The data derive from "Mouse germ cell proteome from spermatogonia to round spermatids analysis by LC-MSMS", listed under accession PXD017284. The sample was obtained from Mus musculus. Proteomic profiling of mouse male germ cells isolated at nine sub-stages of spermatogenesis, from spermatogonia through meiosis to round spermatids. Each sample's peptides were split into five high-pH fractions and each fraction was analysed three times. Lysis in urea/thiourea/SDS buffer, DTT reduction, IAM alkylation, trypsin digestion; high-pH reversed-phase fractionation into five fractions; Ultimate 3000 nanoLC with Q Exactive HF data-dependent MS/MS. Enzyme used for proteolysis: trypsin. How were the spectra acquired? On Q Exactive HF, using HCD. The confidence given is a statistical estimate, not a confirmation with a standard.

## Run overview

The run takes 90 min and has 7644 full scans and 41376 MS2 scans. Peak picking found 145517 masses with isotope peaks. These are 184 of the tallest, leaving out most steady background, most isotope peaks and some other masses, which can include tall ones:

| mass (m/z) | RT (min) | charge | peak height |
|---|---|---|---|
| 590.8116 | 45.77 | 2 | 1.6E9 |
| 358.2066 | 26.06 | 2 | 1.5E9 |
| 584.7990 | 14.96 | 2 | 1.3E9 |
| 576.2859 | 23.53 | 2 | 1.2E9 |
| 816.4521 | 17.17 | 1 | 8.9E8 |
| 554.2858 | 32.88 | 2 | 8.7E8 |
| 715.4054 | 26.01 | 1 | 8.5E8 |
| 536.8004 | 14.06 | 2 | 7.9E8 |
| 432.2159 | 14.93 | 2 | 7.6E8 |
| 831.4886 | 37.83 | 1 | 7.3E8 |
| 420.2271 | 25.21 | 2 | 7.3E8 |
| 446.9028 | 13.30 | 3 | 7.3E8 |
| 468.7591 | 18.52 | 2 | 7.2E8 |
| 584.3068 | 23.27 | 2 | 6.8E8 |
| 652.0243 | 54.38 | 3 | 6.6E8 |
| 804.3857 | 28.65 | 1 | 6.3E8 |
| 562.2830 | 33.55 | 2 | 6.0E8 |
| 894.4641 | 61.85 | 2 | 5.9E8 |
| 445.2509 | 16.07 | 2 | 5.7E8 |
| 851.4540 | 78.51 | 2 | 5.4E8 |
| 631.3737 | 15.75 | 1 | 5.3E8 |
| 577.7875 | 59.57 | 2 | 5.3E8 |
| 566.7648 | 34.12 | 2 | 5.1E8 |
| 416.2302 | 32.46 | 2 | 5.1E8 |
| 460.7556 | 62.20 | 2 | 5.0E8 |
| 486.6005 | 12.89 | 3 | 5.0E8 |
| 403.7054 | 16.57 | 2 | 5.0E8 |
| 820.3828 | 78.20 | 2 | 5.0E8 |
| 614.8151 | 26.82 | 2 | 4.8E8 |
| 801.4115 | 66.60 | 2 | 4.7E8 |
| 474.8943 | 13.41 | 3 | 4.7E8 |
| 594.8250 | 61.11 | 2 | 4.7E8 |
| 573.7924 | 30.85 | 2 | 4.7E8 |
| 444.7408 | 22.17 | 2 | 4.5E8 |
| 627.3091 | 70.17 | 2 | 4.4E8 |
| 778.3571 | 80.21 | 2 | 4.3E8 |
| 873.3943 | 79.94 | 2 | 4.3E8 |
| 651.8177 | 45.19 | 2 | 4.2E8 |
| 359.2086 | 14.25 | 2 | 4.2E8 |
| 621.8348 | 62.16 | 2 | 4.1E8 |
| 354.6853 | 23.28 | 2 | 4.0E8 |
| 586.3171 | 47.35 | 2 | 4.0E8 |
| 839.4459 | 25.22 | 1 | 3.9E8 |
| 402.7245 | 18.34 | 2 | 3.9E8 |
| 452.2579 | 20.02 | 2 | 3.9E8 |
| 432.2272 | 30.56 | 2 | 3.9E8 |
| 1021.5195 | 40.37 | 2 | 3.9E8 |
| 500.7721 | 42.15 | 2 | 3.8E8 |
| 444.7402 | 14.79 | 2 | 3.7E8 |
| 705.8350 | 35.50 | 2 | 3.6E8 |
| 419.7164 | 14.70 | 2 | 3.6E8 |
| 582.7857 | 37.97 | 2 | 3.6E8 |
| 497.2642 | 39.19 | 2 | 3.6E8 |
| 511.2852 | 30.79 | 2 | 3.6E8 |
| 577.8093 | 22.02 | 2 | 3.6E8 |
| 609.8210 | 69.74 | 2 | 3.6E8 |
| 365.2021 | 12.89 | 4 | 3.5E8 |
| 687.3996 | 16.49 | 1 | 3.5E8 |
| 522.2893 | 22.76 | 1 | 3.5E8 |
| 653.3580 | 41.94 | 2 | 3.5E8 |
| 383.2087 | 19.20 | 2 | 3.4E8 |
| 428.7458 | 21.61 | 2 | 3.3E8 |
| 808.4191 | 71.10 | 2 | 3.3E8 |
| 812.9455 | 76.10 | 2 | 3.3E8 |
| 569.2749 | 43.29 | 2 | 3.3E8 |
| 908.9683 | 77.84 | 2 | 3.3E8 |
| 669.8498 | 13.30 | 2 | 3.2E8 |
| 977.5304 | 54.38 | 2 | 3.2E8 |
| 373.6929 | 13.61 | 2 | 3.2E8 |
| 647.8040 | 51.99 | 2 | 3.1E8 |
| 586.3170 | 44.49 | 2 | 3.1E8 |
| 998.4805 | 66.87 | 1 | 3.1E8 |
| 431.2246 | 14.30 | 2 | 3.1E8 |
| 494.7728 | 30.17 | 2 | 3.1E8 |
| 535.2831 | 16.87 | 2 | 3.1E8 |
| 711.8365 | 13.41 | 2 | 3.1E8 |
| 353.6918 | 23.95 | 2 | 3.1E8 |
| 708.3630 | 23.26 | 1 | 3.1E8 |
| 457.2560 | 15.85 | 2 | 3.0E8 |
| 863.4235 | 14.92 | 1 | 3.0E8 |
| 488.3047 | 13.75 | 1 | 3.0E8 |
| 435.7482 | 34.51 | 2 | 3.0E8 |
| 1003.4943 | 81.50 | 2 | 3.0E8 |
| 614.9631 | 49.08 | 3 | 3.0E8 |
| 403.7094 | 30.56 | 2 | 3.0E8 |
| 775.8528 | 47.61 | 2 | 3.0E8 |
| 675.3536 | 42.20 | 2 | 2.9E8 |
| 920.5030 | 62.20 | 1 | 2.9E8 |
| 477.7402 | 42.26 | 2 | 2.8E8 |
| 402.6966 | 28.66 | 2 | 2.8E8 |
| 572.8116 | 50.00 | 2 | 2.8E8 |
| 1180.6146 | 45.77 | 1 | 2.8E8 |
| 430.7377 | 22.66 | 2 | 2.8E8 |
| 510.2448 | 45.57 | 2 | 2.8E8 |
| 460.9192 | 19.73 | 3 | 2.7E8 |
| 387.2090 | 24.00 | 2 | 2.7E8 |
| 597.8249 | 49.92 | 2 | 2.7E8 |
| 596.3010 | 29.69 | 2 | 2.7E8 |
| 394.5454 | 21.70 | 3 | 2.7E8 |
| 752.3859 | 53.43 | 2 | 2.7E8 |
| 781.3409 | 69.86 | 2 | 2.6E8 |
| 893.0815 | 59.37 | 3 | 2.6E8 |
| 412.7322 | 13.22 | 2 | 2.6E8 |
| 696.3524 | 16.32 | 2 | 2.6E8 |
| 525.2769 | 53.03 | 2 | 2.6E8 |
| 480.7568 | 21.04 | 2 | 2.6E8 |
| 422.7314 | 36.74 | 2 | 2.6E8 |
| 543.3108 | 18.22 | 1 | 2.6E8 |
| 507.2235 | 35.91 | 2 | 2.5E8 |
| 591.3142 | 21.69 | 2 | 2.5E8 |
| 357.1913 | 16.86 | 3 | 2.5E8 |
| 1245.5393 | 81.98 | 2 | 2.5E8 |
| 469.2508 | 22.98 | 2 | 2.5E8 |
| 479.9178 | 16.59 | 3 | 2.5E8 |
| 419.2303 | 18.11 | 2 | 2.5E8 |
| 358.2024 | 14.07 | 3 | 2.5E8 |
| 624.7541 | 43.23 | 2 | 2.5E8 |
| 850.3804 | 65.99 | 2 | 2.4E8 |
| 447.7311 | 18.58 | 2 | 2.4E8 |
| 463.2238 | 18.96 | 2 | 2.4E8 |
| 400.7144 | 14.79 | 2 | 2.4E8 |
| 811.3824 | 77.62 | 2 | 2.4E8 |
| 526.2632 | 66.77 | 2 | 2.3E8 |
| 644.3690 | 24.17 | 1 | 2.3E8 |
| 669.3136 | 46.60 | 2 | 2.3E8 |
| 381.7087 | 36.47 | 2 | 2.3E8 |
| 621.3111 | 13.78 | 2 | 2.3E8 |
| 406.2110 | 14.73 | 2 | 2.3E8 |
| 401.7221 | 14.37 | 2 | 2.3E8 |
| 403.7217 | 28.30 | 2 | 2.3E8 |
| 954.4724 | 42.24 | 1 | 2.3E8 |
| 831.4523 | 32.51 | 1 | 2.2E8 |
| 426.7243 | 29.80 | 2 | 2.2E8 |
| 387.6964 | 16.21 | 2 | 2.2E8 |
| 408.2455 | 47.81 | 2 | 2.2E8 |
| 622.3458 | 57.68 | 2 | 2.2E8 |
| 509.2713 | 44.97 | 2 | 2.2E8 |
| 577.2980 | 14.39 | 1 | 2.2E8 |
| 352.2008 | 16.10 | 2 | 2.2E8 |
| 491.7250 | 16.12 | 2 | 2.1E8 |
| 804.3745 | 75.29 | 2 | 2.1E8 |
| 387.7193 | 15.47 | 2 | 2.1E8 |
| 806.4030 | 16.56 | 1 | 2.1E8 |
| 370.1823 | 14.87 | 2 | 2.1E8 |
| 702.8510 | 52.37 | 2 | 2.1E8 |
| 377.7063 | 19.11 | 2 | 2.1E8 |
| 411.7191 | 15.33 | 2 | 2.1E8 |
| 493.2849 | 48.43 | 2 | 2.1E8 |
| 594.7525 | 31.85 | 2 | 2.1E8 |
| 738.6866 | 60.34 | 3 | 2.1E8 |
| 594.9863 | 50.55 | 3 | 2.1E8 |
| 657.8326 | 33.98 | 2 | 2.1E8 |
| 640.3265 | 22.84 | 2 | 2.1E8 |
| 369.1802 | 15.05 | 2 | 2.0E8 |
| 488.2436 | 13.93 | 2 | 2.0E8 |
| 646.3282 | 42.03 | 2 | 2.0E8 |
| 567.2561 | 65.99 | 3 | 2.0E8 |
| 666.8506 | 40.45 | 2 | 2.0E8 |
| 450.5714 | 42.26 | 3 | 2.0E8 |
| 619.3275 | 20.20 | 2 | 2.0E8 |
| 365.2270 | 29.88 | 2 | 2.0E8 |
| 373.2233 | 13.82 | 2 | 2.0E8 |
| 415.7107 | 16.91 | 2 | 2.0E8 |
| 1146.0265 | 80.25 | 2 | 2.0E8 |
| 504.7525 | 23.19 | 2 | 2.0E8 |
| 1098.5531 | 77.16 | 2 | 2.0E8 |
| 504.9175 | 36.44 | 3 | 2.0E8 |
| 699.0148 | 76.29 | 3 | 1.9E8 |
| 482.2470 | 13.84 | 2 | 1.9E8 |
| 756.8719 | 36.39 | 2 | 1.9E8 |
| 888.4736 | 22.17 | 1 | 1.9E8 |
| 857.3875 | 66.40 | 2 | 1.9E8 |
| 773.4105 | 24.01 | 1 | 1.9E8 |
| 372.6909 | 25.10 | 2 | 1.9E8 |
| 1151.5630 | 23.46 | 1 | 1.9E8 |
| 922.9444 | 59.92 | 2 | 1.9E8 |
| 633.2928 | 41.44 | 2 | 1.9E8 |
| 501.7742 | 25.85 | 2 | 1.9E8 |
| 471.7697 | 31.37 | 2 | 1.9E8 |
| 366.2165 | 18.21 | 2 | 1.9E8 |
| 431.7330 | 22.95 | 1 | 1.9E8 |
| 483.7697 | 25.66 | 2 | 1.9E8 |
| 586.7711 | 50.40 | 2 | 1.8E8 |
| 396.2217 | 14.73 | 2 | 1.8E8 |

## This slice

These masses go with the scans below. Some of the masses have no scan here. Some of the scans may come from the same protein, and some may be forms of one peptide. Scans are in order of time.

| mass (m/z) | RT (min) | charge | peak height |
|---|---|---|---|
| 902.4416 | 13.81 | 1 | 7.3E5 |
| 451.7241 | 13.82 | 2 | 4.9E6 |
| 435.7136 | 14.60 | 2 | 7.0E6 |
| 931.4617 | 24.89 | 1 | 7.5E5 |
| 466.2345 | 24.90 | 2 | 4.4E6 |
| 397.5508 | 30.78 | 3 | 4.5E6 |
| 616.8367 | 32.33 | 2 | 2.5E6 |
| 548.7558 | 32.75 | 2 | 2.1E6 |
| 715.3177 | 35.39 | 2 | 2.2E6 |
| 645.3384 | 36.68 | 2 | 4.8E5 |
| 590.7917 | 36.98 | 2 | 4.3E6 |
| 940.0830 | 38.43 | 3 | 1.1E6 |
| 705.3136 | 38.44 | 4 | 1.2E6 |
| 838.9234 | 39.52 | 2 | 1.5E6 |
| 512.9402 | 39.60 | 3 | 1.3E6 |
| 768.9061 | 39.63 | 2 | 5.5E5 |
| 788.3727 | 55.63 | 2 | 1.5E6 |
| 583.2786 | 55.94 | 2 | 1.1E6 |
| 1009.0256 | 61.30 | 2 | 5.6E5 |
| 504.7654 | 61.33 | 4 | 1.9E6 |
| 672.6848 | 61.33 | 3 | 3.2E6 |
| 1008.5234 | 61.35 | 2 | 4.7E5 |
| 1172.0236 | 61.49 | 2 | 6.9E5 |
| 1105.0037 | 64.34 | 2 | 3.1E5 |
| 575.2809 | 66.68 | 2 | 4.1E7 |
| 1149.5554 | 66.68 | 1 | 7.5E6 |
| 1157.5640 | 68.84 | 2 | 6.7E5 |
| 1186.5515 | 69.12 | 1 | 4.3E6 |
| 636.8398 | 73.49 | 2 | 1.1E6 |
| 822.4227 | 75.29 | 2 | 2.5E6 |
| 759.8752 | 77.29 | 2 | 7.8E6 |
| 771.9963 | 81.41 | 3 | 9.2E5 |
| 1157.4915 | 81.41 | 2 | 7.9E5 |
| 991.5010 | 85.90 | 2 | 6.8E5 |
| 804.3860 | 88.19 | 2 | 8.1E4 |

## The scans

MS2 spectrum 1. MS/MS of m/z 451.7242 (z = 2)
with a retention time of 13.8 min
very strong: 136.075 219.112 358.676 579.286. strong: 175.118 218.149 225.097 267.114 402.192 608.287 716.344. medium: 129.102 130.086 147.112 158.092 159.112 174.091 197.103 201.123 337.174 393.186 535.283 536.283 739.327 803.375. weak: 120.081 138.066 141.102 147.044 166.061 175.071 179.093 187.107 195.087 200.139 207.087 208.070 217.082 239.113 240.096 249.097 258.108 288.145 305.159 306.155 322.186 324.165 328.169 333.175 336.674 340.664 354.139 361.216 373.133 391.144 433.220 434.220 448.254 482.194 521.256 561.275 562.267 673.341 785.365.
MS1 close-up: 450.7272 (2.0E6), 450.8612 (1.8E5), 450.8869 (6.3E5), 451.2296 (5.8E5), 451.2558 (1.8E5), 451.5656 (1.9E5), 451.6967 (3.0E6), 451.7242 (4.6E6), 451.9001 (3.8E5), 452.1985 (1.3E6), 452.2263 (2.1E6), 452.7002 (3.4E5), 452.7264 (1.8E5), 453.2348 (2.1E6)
Assignment: VSHEQFR (very strong)
Annotation:
579.286  y4
358.676  y5++
402.192  y6++
175.118  y1
716.344  y5
803.375  y6
159.112  a2
158.092  y1-NH3
393.186  y6-H2O++
561.275  y4-H2O
305.159  y2-NH3
322.186  y2
306.155  b3-H2O
120.081  imm. F
324.165  b3
187.107  b2
433.220  y3-NH3
354.139  SHE internal
785.365  y6-H2O
482.194  SHEQ internal

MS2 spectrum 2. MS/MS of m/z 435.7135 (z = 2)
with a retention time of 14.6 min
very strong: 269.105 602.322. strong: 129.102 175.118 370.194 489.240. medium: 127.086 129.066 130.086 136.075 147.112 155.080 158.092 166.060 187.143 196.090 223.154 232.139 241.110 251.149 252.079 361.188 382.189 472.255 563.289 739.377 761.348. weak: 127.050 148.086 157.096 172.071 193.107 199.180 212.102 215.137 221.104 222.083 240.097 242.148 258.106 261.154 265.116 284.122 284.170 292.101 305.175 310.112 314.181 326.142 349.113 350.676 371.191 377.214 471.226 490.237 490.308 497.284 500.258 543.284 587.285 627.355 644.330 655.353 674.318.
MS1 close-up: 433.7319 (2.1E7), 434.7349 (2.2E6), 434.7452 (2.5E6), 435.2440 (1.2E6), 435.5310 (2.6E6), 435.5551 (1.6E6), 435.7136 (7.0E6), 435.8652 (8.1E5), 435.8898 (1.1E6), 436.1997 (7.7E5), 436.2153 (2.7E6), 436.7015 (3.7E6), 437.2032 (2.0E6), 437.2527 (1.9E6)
Assignment: MHLQEGR (very strong)
Annotation:
602.322  y5
269.105  b2
489.240  y4
175.118  y1
370.194  y6++
232.139  y2
241.110  a2
739.377  y6
251.149  HL internal
158.092  y1-NH3
223.154  HL-CO internal
382.189  b3
240.097  QE-H2O internal
471.226  y4-H2O
258.106  QE internal
242.148  LQ internal
371.191  LQE internal

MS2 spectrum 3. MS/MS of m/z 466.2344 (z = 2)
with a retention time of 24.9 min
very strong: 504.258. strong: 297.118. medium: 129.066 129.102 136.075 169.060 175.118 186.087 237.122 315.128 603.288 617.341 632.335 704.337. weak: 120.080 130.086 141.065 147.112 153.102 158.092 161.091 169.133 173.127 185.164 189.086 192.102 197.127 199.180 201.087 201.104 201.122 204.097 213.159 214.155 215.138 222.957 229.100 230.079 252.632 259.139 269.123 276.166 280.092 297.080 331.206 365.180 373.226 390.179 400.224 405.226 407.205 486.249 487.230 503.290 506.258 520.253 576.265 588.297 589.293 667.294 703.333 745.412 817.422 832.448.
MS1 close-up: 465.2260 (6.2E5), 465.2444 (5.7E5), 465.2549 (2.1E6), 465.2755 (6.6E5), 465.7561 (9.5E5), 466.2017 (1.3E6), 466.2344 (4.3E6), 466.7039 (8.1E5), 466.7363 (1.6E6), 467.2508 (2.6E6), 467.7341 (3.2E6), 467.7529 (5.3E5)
Assignment: EGQIPMTR (very strong)
Annotation:
504.258  y4
297.118  b3-H2O
175.118  y1
186.087  GQ internal
315.128  b3
169.060  b2-H2O
617.341  y5
487.230  y4-NH3
252.632  y4++
407.205  y3
259.139  y2-NH3
276.166  y2
158.092  y1-NH3
201.104  PM-CO internal
486.249  y4-H2O
229.100  PM internal
390.179  y3-NH3

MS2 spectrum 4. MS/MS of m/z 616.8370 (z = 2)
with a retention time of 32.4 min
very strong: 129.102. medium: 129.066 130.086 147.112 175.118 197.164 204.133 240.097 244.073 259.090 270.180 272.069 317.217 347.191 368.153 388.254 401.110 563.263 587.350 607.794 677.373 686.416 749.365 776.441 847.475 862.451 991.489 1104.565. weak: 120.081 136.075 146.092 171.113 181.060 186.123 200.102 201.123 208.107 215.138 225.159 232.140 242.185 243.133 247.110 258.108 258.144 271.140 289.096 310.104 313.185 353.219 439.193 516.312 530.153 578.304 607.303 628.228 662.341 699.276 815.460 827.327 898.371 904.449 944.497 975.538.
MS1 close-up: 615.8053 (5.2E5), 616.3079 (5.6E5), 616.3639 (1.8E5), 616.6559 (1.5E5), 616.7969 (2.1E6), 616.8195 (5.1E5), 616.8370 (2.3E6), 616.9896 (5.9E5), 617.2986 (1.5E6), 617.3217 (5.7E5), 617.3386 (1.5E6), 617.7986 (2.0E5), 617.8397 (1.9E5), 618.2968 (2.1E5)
Assignment: KIEISVSEAEK (very strong)
Annotation:
129.102  y1-H2O
991.489  y9
147.112  y1
130.086  y1-NH3
749.365  y7
1104.565  y10
862.451  y8
347.191  y3
563.263  y5
258.144  y2-H2O
353.219  b3-H2O
242.185  b2
662.341  y6
225.159  b2-NH3
Probable co-eluting peptide: QC[+57.0215]EEVAQALGK/2 at m/z 616.80, with y2 204.133, b2 289.096, y3 317.217, y4 388.254, y5 516.312, y6 587.350, y7 686.416, y8 815.460, y9 944.497

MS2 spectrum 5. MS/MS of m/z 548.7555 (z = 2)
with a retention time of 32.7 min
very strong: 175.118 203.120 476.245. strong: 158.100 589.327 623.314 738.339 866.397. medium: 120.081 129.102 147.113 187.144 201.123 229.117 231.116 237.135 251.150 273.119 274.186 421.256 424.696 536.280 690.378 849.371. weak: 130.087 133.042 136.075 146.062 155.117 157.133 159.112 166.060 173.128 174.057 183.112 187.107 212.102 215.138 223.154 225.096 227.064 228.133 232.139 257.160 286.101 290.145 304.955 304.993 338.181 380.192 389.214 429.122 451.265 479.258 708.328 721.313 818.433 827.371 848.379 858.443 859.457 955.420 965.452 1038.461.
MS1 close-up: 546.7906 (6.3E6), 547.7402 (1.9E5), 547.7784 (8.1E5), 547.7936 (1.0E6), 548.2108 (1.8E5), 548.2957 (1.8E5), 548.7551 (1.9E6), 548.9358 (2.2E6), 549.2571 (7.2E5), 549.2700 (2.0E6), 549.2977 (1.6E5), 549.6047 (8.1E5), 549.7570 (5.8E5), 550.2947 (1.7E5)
Assignment: MVQN[+0.9840]SDFVR (very strong)
Annotation:
203.120  a2
175.118  y1
738.339  y6
866.397  y7
623.314  y5
421.256  y3
849.371  y7-NH3
424.696  y7-H2O++
231.116  b2
274.186  y2
536.280  y4
120.081  imm. F
848.379  y7-H2O
228.133  VQ internal
721.313  y6-NH3
257.160  y2-NH3

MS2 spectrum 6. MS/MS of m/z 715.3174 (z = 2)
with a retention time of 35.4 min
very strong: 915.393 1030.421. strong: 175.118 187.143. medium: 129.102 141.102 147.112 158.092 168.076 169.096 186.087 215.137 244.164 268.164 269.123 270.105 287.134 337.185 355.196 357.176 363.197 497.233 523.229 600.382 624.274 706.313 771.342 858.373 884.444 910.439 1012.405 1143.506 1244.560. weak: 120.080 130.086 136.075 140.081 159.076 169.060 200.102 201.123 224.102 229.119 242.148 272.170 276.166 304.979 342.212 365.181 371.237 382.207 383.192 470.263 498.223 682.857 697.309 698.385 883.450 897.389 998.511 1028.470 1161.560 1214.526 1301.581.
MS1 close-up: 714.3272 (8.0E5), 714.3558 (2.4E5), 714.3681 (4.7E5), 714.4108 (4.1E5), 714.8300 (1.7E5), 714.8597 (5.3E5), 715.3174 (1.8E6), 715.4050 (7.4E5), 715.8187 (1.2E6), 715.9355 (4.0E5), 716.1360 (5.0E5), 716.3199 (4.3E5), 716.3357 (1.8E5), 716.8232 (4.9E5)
Assignment: QGTLDGSFTC[+57.0215]STR (very strong)
Annotation:
915.393  y8
1030.421  y9
175.118  y1
187.143  TL-CO internal
706.313  p-H2O++
771.342  y6
624.274  y5
1143.506  y10
269.123  b3-H2O
287.134  b3
858.373  y7
497.233  b5-H2O
186.087  b2
270.105  b3-NH3
168.076  b2-H2O
1244.560  y11
523.229  y4
158.092  a2
1012.405  y9-H2O
363.197  y3
215.137  TL internal
120.080  imm. F
229.119  LD internal
1301.581  y12
382.207  b4-H2O
169.060  b2-NH3
201.123  LD-CO internal
897.389  y8-H2O
383.192  b4-NH3
159.076  GT internal
276.166  y2

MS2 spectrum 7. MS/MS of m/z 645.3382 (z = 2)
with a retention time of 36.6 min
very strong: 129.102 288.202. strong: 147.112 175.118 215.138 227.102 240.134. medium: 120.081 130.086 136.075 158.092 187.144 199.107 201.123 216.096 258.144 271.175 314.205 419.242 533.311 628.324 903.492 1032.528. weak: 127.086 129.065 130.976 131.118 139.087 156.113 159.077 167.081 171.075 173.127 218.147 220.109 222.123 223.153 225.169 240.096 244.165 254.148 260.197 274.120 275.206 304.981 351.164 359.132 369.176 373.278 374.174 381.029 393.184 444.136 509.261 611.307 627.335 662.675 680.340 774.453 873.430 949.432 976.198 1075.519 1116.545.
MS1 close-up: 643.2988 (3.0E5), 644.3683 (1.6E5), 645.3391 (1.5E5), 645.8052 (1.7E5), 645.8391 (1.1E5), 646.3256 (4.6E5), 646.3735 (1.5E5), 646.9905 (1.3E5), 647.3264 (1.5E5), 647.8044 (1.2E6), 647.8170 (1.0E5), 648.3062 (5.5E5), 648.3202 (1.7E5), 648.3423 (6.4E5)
Assignment: EKEEQIC[+57.0215]LLK (very strong)
Annotation:
129.102  y1-H2O
147.112  y1
240.134  b2-H2O
130.086  y1-NH3
1032.528  y8
258.144  b2
533.311  y4
903.492  y7
260.197  y2
774.453  y6
369.176  b3-H2O
373.278  y3

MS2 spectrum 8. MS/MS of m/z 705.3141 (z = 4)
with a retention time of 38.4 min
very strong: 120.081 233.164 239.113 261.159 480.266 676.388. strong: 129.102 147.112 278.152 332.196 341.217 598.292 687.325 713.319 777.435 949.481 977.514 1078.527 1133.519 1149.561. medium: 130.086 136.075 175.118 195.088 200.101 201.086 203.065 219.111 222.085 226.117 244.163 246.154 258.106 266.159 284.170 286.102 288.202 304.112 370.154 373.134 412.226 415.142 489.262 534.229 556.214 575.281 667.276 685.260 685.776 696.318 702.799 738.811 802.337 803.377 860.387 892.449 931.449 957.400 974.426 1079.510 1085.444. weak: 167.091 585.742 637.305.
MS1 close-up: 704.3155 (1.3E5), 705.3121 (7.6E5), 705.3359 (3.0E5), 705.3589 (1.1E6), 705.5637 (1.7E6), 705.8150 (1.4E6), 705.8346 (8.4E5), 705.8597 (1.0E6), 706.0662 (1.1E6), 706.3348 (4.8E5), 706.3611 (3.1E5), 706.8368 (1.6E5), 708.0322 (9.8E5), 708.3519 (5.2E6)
Assignment: THMADENKNEYAAQLQNFN[+0.9840]GEQHK (very strong)
Annotation:
120.081  imm. F
239.113  b2
713.319  y6
129.102  y1-H2O
598.292  y5
147.112  y1
974.426  y8
136.075  imm. Y
860.387  y7
284.170  y2
370.154  b3
702.799  b12++
130.086  y1-NH3
200.101  y5+++
667.276  b11++
957.400  y8-NH3
556.214  b5
802.337  b14++
412.226  y3
266.159  y2-H2O
685.260  b6
585.742  b10++

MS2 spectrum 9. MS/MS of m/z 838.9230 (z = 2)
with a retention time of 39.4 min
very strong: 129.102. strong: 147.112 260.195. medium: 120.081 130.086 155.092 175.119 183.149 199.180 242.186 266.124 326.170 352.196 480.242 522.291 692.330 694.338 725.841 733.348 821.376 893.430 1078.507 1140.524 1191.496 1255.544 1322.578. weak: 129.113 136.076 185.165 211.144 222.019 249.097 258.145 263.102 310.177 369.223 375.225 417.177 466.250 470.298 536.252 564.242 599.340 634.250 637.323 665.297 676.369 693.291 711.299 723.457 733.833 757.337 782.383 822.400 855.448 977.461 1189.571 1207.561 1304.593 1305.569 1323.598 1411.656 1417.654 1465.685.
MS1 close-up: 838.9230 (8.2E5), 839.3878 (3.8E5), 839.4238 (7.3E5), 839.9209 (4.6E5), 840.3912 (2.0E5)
Assignment: ILKDEGQAQGDFDIK (very strong)
Annotation:
129.102  y1-H2O
147.112  y1
260.195  y2
1322.578  y12
130.086  y1-NH3
199.180  a2
893.430  y8
1078.507  y10
694.338  y6
522.291  y4
725.841  y13++
242.186  y2-H2O
120.081  imm. F
1207.561  y11
822.400  y7
1417.654  b13
470.298  b4
1304.593  y12-H2O
855.448  b8
637.323  y5
599.340  b5
1305.569  y12-NH3
782.383  y14++
375.225  y3
1189.571  y11-H2O

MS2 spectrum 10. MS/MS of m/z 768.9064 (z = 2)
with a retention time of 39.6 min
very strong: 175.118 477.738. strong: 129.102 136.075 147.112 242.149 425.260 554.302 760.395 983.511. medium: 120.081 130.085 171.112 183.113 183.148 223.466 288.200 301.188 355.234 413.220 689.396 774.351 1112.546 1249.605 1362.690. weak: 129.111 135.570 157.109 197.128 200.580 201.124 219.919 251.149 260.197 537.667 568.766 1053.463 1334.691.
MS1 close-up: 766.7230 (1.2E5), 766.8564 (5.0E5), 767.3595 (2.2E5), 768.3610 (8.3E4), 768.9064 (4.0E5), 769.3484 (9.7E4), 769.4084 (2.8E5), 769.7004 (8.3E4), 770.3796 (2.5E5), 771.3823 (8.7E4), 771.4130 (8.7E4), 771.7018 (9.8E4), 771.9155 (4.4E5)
Assignment: LGALLDERDEHLR (very strong)
Annotation:
175.118  y1
477.738  y7++
242.149  b3
554.302  y4
983.511  b9
425.260  y3
760.395  p-NH3++
171.112  b2
355.234  b4
288.200  y2
1362.690  b12
1249.605  b11
1112.546  b10
413.220  y6++
1334.691  a12
251.149  HL internal
129.111  imm. R
157.109  y1-H2O

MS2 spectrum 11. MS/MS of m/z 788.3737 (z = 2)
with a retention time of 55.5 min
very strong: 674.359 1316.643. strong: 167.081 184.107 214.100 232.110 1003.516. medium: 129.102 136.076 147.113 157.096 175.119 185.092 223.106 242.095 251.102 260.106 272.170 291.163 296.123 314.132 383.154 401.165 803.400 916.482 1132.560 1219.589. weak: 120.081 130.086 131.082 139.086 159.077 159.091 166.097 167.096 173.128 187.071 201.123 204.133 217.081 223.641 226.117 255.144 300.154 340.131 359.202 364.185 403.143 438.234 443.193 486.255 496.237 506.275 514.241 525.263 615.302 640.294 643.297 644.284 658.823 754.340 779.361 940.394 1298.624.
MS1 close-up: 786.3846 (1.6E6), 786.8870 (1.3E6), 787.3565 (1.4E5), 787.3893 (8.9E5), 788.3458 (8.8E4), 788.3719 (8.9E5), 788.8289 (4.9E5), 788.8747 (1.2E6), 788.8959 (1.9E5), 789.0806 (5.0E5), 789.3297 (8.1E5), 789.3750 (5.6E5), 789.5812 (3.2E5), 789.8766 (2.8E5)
Assignment: QMPSESLEPAFSPR (very strong)
Annotation:
674.359  y6
1316.643  y12
167.081  PS-H2O internal
1003.516  y9
232.110  a2
242.095  b2-H2O
803.400  y7
185.092  PS internal
916.482  y8
1219.589  y11
314.132  PSE internal
296.123  PSE-H2O internal
272.170  y2
175.119  y1
401.165  PSES internal
1132.560  y10
157.096  PS-CO internal
260.106  b2
359.202  y3
120.081  imm. F
658.823  y12++
201.123  SL internal
217.081  SE internal
255.144  y2-NH3
779.361  p-H2O++
1298.624  y12-H2O
173.128  SL-CO internal
340.131  b3-NH3
506.275  y4

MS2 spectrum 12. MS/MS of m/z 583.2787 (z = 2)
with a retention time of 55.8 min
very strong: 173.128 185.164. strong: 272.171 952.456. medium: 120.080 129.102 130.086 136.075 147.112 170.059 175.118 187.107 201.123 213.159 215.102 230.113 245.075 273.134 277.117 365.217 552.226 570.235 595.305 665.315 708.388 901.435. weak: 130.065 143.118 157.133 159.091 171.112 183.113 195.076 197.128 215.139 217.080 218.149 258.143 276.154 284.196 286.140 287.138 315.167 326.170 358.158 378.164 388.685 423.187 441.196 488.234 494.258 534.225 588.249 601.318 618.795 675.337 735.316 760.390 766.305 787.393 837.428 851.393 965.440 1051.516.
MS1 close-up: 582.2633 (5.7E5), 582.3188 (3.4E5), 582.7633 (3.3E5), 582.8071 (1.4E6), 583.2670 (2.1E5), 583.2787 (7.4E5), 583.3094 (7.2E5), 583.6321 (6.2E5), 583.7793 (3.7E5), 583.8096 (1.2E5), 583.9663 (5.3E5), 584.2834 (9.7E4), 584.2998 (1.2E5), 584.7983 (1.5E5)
Assignment: SLNWLEM[+15.9949]EK (very strong)
Annotation:
173.128  a2
129.102  y1-H2O
147.112  y1
201.123  b2
552.226  y4
665.315  y5
130.086  y1-NH3
901.435  y7-CH4SO
423.187  y3
159.091  imm. W
601.318  y5-CH4SO
258.143  y2-H2O
851.393  y6
965.440  y7
315.167  b3
488.234  y4-CH4SO
276.154  y2
787.393  y6-CH4SO
183.113  b2-H2O
534.225  y4-H2O

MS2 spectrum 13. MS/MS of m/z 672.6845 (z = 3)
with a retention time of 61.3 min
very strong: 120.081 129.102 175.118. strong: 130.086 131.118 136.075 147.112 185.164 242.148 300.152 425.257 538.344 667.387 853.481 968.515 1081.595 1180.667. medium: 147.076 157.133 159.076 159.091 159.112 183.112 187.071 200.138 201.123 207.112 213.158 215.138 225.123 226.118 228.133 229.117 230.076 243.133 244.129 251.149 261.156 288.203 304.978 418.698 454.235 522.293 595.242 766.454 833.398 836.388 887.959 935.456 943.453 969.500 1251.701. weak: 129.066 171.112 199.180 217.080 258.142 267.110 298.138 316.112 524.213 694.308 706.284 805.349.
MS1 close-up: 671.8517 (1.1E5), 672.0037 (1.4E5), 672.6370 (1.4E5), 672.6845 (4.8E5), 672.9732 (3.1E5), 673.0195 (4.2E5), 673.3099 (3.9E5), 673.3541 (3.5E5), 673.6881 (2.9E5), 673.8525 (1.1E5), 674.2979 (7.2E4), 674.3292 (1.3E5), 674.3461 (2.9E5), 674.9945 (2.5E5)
Assignment: LQEQEHAVLDSVELHLR (very strong)
Annotation:
175.118  y1
667.387  y5
1081.595  y9
242.148  b2
968.515  y8
538.344  y4
1180.667  y10
425.257  y3
853.481  y7
225.123  b2-NH3
836.388  b7
288.203  y2
1251.701  y11
418.698  b7++
935.456  b8
766.454  y6
887.959  y15++

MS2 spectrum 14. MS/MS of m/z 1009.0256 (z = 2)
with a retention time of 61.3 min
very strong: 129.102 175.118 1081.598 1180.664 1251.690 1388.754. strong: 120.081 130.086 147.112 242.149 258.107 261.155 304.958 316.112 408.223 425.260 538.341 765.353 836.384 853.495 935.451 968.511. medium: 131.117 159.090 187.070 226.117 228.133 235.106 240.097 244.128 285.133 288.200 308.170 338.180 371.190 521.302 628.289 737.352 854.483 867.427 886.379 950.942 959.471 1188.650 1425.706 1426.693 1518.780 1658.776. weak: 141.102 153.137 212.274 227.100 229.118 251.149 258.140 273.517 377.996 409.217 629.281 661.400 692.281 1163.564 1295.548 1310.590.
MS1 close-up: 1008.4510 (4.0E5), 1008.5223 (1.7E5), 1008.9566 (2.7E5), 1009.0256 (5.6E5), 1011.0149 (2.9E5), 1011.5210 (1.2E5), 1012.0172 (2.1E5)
Assignment: LQEQEHAVLDSVELHLR isolated at M+1 (very strong)
Annotation:
1251.690  y11
1081.598  y9
175.118  y1
1180.664  y10
1388.754  y12
853.495  y7
836.384  b7
242.149  b2
968.511  y8
538.341  y4
765.353  b6
935.451  b8
258.107  QE internal
425.260  y3
628.289  b5
371.190  b3
737.352  a6
240.097  QE-H2O internal
288.200  y2
308.170  HAV internal
1163.564  b10
229.118  LD internal
251.149  LH internal

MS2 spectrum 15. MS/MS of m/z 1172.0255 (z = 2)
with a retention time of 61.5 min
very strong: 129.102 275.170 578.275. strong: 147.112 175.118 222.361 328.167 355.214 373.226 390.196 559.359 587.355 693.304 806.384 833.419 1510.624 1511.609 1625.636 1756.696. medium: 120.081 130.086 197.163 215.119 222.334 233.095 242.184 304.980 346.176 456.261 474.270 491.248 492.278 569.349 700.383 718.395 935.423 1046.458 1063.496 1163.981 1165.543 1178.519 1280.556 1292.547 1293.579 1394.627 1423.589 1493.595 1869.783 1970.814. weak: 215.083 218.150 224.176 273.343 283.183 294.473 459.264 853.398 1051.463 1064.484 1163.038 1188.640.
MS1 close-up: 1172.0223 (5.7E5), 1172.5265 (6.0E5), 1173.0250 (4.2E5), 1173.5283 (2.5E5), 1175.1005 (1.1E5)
Assignment: KLMTIMDSMNDQELDSTDGAK (very strong)
Annotation:
129.102  y1-H2O
275.170  y3
578.275  y6
1510.624  y14
693.304  y7
1756.696  y16
833.419  b7
1625.636  y15
587.355  b5
328.167  LMT-H2O internal
147.112  y1
355.214  b3-H2O
806.384  y8
373.226  b3
559.359  a5
390.196  y4
569.349  b5-H2O
491.248  y5
456.261  b4-H2O
130.086  y1-NH3
1292.547  y12
474.270  b4
1165.543  b10
1970.814  y18
1178.519  y11
718.395  b6
1063.496  y10
1423.589  y13
1869.783  y17
242.184  b2
935.423  y9
233.095  MT internal
700.383  b6-H2O
346.176  LMT internal
1280.556  b11
1046.458  y10-NH3
1493.595  y14-NH3
218.150  y2
1163.038  p-H2O++
215.083  MT-H2O internal
224.176  b2-H2O
459.264  LMTI internal

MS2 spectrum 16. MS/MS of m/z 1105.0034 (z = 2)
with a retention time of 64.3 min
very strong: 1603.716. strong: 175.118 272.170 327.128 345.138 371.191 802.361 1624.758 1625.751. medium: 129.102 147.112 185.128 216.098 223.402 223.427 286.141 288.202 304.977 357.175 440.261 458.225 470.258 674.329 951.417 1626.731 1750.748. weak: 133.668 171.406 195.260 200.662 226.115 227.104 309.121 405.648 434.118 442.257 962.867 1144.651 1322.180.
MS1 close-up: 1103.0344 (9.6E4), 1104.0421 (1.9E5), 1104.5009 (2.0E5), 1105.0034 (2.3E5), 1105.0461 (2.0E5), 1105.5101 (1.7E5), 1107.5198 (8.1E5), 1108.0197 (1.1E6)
Assignment: not identified

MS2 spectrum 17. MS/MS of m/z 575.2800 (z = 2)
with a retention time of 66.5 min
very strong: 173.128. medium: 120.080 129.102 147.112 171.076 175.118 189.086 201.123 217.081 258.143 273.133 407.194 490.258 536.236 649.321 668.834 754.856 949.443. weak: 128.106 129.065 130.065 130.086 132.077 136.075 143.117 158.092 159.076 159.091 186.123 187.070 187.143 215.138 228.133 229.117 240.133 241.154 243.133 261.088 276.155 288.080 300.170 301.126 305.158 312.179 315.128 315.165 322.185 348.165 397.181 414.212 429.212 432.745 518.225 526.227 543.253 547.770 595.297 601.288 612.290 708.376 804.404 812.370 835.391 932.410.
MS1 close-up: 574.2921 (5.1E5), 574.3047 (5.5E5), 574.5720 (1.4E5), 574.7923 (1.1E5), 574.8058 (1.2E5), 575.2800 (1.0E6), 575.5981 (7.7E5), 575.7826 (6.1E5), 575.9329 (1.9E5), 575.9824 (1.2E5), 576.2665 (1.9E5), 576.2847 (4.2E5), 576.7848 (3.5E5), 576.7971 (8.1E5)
Compared with scan 12, the neutral mass is about 16.00 Da lighter. The peaks in common include scan 12's b2, b3, y1 and y2. Moved by the same mass: that scan's y3 to 407.194, y4 to 536.236, y5 to 649.321, y6 to 835.391, y7 to 949.443.
Assignment: SLNWLEMEK (very strong)
Annotation:
173.128  a2
201.123  b2
649.321  y5
147.112  y1
407.194  y3
949.443  y7
273.133  NW-CO internal
536.236  y4
129.102  y1-H2O
258.143  y2-H2O
130.086  y1-NH3
301.126  NW internal
835.391  y6
243.133  LE internal
159.091  imm. W
215.138  LE-CO internal
414.212  LNW internal
276.155  y2
518.225  y4-H2O
932.410  y7-NH3
429.212  WLE internal
543.253  NWLE internal
315.165  b3
261.088  EM internal
228.133  LN internal
300.170  WL internal

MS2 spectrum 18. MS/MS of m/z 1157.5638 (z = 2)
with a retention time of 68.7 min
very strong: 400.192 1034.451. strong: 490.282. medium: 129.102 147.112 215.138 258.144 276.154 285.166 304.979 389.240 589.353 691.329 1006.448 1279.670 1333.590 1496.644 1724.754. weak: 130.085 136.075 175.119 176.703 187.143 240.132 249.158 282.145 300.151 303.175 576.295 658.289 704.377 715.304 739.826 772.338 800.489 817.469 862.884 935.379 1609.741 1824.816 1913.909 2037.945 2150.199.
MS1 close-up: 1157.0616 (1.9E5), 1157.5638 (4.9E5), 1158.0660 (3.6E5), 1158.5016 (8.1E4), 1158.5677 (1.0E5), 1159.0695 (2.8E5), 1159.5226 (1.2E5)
Assignment: RQN[+0.9840]GEEGYVPTTYIDVTLEK isolated at M+1 (strong)
Annotation:
1034.451  b9
400.192  b3
490.282  y4
276.154  y2
1724.754  b15
691.329  PTTYID internal
589.353  y5
285.166  b2
147.112  y1
1279.670  y11
389.240  y3
258.144  y2-H2O
1333.590  b12
1006.448  y18-NH3++
129.102  y1-H2O
1496.644  b13
215.138  TL internal
136.075  imm. Y
282.145  PTT-H2O internal
1913.909  y17
935.379  b8
704.377  y6
130.085  y1-NH3
715.304  b6
658.289  b12-H2O++
1609.741  b14
817.469  y7
2037.945  b18
300.151  PTT internal
187.143  TL-CO internal
862.884  b15++
739.826  b13-H2O++

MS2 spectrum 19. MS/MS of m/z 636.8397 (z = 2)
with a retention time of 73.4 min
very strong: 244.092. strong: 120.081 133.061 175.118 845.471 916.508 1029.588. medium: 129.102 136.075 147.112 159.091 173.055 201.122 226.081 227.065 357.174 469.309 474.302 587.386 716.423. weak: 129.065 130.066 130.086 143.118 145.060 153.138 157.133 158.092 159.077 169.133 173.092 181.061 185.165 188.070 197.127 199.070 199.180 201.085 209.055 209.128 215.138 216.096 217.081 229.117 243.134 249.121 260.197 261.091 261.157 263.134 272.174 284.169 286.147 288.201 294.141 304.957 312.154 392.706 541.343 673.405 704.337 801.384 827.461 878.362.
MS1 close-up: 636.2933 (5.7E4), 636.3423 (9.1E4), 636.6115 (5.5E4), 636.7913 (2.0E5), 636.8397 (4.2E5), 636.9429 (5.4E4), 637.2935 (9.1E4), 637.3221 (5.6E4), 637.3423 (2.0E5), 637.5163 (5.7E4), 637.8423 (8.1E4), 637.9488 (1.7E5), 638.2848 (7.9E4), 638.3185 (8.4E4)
Assignment: DQLAEELSVLR (very strong)
Annotation:
244.092  b2
916.508  y8
1029.588  y9
845.471  y7
175.118  y1
227.065  b2-NH3
357.174  b3
716.423  y6
201.122  LS internal
587.386  y5
474.302  y4
226.081  b2-H2O
216.096  a2
288.201  y2
215.138  EL-CO internal
158.092  y1-NH3
243.134  EL internal
201.085  AE internal
173.092  AE-CO internal
827.461  y7-H2O

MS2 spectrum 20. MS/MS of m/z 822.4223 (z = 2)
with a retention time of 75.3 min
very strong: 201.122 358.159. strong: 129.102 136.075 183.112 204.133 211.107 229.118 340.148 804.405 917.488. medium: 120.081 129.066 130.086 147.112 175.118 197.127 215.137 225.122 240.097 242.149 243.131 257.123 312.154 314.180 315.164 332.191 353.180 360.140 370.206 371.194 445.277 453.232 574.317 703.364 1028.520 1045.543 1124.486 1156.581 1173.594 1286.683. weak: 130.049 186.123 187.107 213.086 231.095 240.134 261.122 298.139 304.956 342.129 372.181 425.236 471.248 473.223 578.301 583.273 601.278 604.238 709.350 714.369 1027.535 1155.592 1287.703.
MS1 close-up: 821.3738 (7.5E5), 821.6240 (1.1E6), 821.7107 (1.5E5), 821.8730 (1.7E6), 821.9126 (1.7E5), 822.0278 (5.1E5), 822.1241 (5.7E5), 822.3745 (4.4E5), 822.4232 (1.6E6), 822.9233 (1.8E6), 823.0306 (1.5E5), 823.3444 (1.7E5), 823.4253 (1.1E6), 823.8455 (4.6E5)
Assignment: EVEIQQLTEELQGK (very strong)
Annotation:
201.122  a2
358.159  b3
229.118  b2
804.405  y7
211.107  b2-H2O
204.133  y2
917.488  y8
129.102  y1-H2O
340.148  b3-H2O
1156.581  y10-NH3
332.191  y3
215.137  LT internal
574.317  y5
445.277  y4
197.127  LT-H2O internal
1045.543  y9
242.149  IQ internal
1028.520  y9-NH3
243.131  EI internal
147.112  y1
353.180  EIQ-H2O internal
703.364  y6
257.123  QQ internal
225.122  EI-H2O internal
315.164  y3-NH3
370.206  IQQ internal
453.232  b4-H2O
130.086  y1-NH3
314.180  y3-H2O
360.140  TEE internal
1286.683  y11
371.194  EIQ internal
186.123  y2-H2O
187.107  y2-NH3
473.223  LTEE internal
213.086  TE-H2O internal
1027.535  y9-H2O
342.129  TEE-H2O internal
709.350  b6-H2O
231.095  TE internal
578.301  y10-H2O++
1155.592  y10-H2O

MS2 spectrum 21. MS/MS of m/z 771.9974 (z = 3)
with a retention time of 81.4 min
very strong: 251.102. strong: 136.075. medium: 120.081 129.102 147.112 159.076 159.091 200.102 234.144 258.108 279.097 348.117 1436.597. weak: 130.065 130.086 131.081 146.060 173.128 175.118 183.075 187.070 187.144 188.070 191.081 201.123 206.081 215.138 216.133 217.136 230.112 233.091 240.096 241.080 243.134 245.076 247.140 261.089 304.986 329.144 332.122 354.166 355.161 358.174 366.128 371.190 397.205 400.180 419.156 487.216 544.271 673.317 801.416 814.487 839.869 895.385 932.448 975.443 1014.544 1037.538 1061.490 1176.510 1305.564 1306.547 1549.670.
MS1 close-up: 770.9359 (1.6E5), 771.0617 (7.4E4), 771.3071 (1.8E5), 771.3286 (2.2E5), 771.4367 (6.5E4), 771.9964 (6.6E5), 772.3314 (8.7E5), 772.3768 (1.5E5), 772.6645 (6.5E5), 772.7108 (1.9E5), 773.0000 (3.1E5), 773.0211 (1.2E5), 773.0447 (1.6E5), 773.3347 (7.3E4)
Assignment: DYSAAQELMEDEMKEFYSK (very strong)
Annotation:
251.102  a2
136.075  imm. Y
279.097  b2
348.117  b3-H2O
120.081  imm. F
200.102  AQ internal
234.144  y2
159.076  SA internal
129.102  y1-H2O
147.112  y1
1436.597  y11
258.108  QE internal
1305.564  y10
329.144  AQE internal
673.317  y5
130.086  y1-NH3
544.271  y4
801.416  y6
1176.510  y9
230.112  SAA internal
397.205  y3
366.128  b3
131.081  SA-CO internal
215.138  EL-CO internal
1549.670  y12
1061.490  y8
243.134  EL internal
419.156  b4-H2O
895.385  y14-NH3++
932.448  y7
216.133  y2-H2O
400.180  AAQE internal
245.076  ED internal
371.190  QEL internal
839.869  y13++
240.096  QE-H2O internal
261.089  b2-H2O

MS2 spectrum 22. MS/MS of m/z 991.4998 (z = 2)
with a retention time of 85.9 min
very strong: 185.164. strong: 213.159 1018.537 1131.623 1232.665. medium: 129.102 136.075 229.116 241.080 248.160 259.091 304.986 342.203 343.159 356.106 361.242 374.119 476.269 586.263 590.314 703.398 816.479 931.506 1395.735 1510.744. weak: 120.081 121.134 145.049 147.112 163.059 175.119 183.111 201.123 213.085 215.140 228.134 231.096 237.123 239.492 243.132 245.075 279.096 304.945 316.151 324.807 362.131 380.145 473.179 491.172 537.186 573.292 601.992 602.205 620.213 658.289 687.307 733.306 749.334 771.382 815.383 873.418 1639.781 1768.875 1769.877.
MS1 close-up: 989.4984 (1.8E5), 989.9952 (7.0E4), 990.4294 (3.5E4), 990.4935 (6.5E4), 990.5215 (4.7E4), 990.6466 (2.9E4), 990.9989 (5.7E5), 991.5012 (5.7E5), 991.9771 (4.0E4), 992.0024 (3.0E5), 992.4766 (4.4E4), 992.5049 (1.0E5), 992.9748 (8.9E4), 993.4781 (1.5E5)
Assignment: IVEEDYTLSDILNDITK isolated at M+1 (very strong)
Annotation:
185.164  a2
213.159  b2
1018.537  y9
1232.665  y11
1131.623  y10
590.314  y5
248.160  y2
136.075  imm. Y
229.116  VE internal
374.119  EED internal
703.398  y6
342.203  b3
931.506  y8
356.106  EED-H2O internal
476.269  y4
361.242  y3
1395.735  y12
241.080  EE-H2O internal
586.263  b5
816.479  y7
129.102  y1-H2O
1510.744  y13
343.159  LND internal
259.091  EE internal
201.123  LS internal
147.112  y1
362.131  DYT-H2O internal
1639.781  y14
231.096  EE-CO internal
215.140  TL internal
245.075  ED internal
279.096  DY internal
183.111  LS-H2O internal
380.145  DYT internal
316.151  LSD internal
749.334  b6
573.292  y5-NH3
228.134  LN internal

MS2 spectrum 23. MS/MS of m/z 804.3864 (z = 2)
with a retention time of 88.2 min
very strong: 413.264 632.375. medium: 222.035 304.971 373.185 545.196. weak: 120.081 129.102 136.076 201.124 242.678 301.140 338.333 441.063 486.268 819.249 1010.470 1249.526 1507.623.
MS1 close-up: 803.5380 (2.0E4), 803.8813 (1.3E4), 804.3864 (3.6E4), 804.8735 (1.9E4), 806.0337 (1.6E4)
Assignment: IQMQPM[+15.9949]VDSKTGEK (very weak)
Annotation:
373.185  b3
129.102  y1-H2O
1010.470  y9

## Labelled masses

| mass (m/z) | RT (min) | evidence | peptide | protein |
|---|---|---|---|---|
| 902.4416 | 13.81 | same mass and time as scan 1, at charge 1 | VSHEQFR | Pak4 (or a close relative) |
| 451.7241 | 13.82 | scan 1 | VSHEQFR | Pak4 (or a close relative) |
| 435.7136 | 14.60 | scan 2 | MHLQEGR | Fnbp1l |
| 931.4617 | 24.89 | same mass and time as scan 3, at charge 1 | EGQIPMTR | Smc5 |
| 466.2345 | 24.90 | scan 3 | EGQIPMTR | Smc5 |
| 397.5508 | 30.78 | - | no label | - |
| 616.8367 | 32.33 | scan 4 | KIEISVSEAEK | Snx4 |
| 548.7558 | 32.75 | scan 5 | MVQN[+0.9840]SDFVR | Fkbp10 |
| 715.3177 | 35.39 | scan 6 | QGTLDGSFTC[+57.0215]STR | Senp1 |
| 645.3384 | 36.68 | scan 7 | EKEEQIC[+57.0215]LLK | Golga4 |
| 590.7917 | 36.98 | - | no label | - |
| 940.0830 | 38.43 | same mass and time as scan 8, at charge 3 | THMADENKNEYAAQLQNFN[+0.9840]GEQHK | Fnbp1l |
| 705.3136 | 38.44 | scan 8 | THMADENKNEYAAQLQNFN[+0.9840]GEQHK | Fnbp1l |
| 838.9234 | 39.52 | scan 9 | ILKDEGQAQGDFDIK | Tdrd7 |
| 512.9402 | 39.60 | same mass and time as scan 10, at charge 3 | LGALLDERDEHLR | Golga4 |
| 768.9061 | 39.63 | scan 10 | LGALLDERDEHLR | Golga4 |
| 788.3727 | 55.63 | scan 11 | QMPSESLEPAFSPR | Abraxas2 |
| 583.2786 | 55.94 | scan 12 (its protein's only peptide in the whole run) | SLNWLEM[+15.9949]EK | Psmg2 (rests on one peptide) |
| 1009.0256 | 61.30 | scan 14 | LQEQEHAVLDSVELHLR isolated at M+1 | Senp1 |
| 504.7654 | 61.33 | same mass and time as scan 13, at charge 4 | LQEQEHAVLDSVELHLR | Senp1 |
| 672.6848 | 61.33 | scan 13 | LQEQEHAVLDSVELHLR | Senp1 |
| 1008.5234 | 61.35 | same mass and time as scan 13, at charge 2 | LQEQEHAVLDSVELHLR | Senp1 |
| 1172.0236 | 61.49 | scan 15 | KLMTIMDSMNDQELDSTDGAK | Srp54 |
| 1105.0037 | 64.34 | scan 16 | no label | - |
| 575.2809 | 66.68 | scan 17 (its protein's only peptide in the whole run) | SLNWLEMEK | Psmg2 (rests on one peptide) |
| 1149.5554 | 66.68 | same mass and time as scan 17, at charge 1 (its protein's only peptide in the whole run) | SLNWLEMEK | Psmg2 (rests on one peptide) |
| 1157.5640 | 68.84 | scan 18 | RQN[+0.9840]GEEGYVPTTYIDVTLEK isolated at M+1 | Fnbp1l |
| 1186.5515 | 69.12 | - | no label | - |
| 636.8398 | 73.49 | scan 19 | DQLAEELSVLR | Golga4 |
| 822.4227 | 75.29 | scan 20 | EVEIQQLTEELQGK | Smc5 |
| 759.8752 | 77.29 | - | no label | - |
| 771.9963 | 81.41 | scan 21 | DYSAAQELMEDEMKEFYSK | Tdrd7 |
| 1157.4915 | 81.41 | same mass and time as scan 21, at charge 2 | DYSAAQELMEDEMKEFYSK | Tdrd7 |
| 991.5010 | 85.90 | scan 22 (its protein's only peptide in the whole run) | IVEEDYTLSDILNDITK isolated at M+1 | Map3k15 (rests on one peptide) |
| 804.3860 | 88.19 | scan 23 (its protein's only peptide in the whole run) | IQMQPM[+15.9949]VDSKTGEK (only a guess) | Brd10, if the peptide is right (rests on one peptide) |

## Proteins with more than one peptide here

- Scans 2, 8 and 18: 3 peptides of Formin-binding protein 1-like (Fnbp1l, Q8K012). These scans cover residues 114-120, 179-202 and 581-600 of its 605 residues.
- Scans 3 and 20: 2 peptides of Structural maintenance of chromosomes protein 5 (Smc5, Q8CG46). These scans cover residues 301-308 and 897-910 of its 1101 residues.
- Scans 6, 13 and 14: 2 peptides of Sentrin-specific protease 1 (Senp1, P59110). These scans cover residues 51-63 and 371-387 of its 640 residues.
- Scans 7, 10 and 19: 3 peptides of Golgin subfamily A member 4 (Golga4, Q91VW5). These scans cover residues 721-731, 781-793 and 1491-1500 of its 2238 residues.
- Scans 9 and 21: 2 peptides of Tudor domain-containing protein 7 (Tdrd7, Q8K1H1). These scans cover residues 401-415 and 474-492 of its 1086 residues.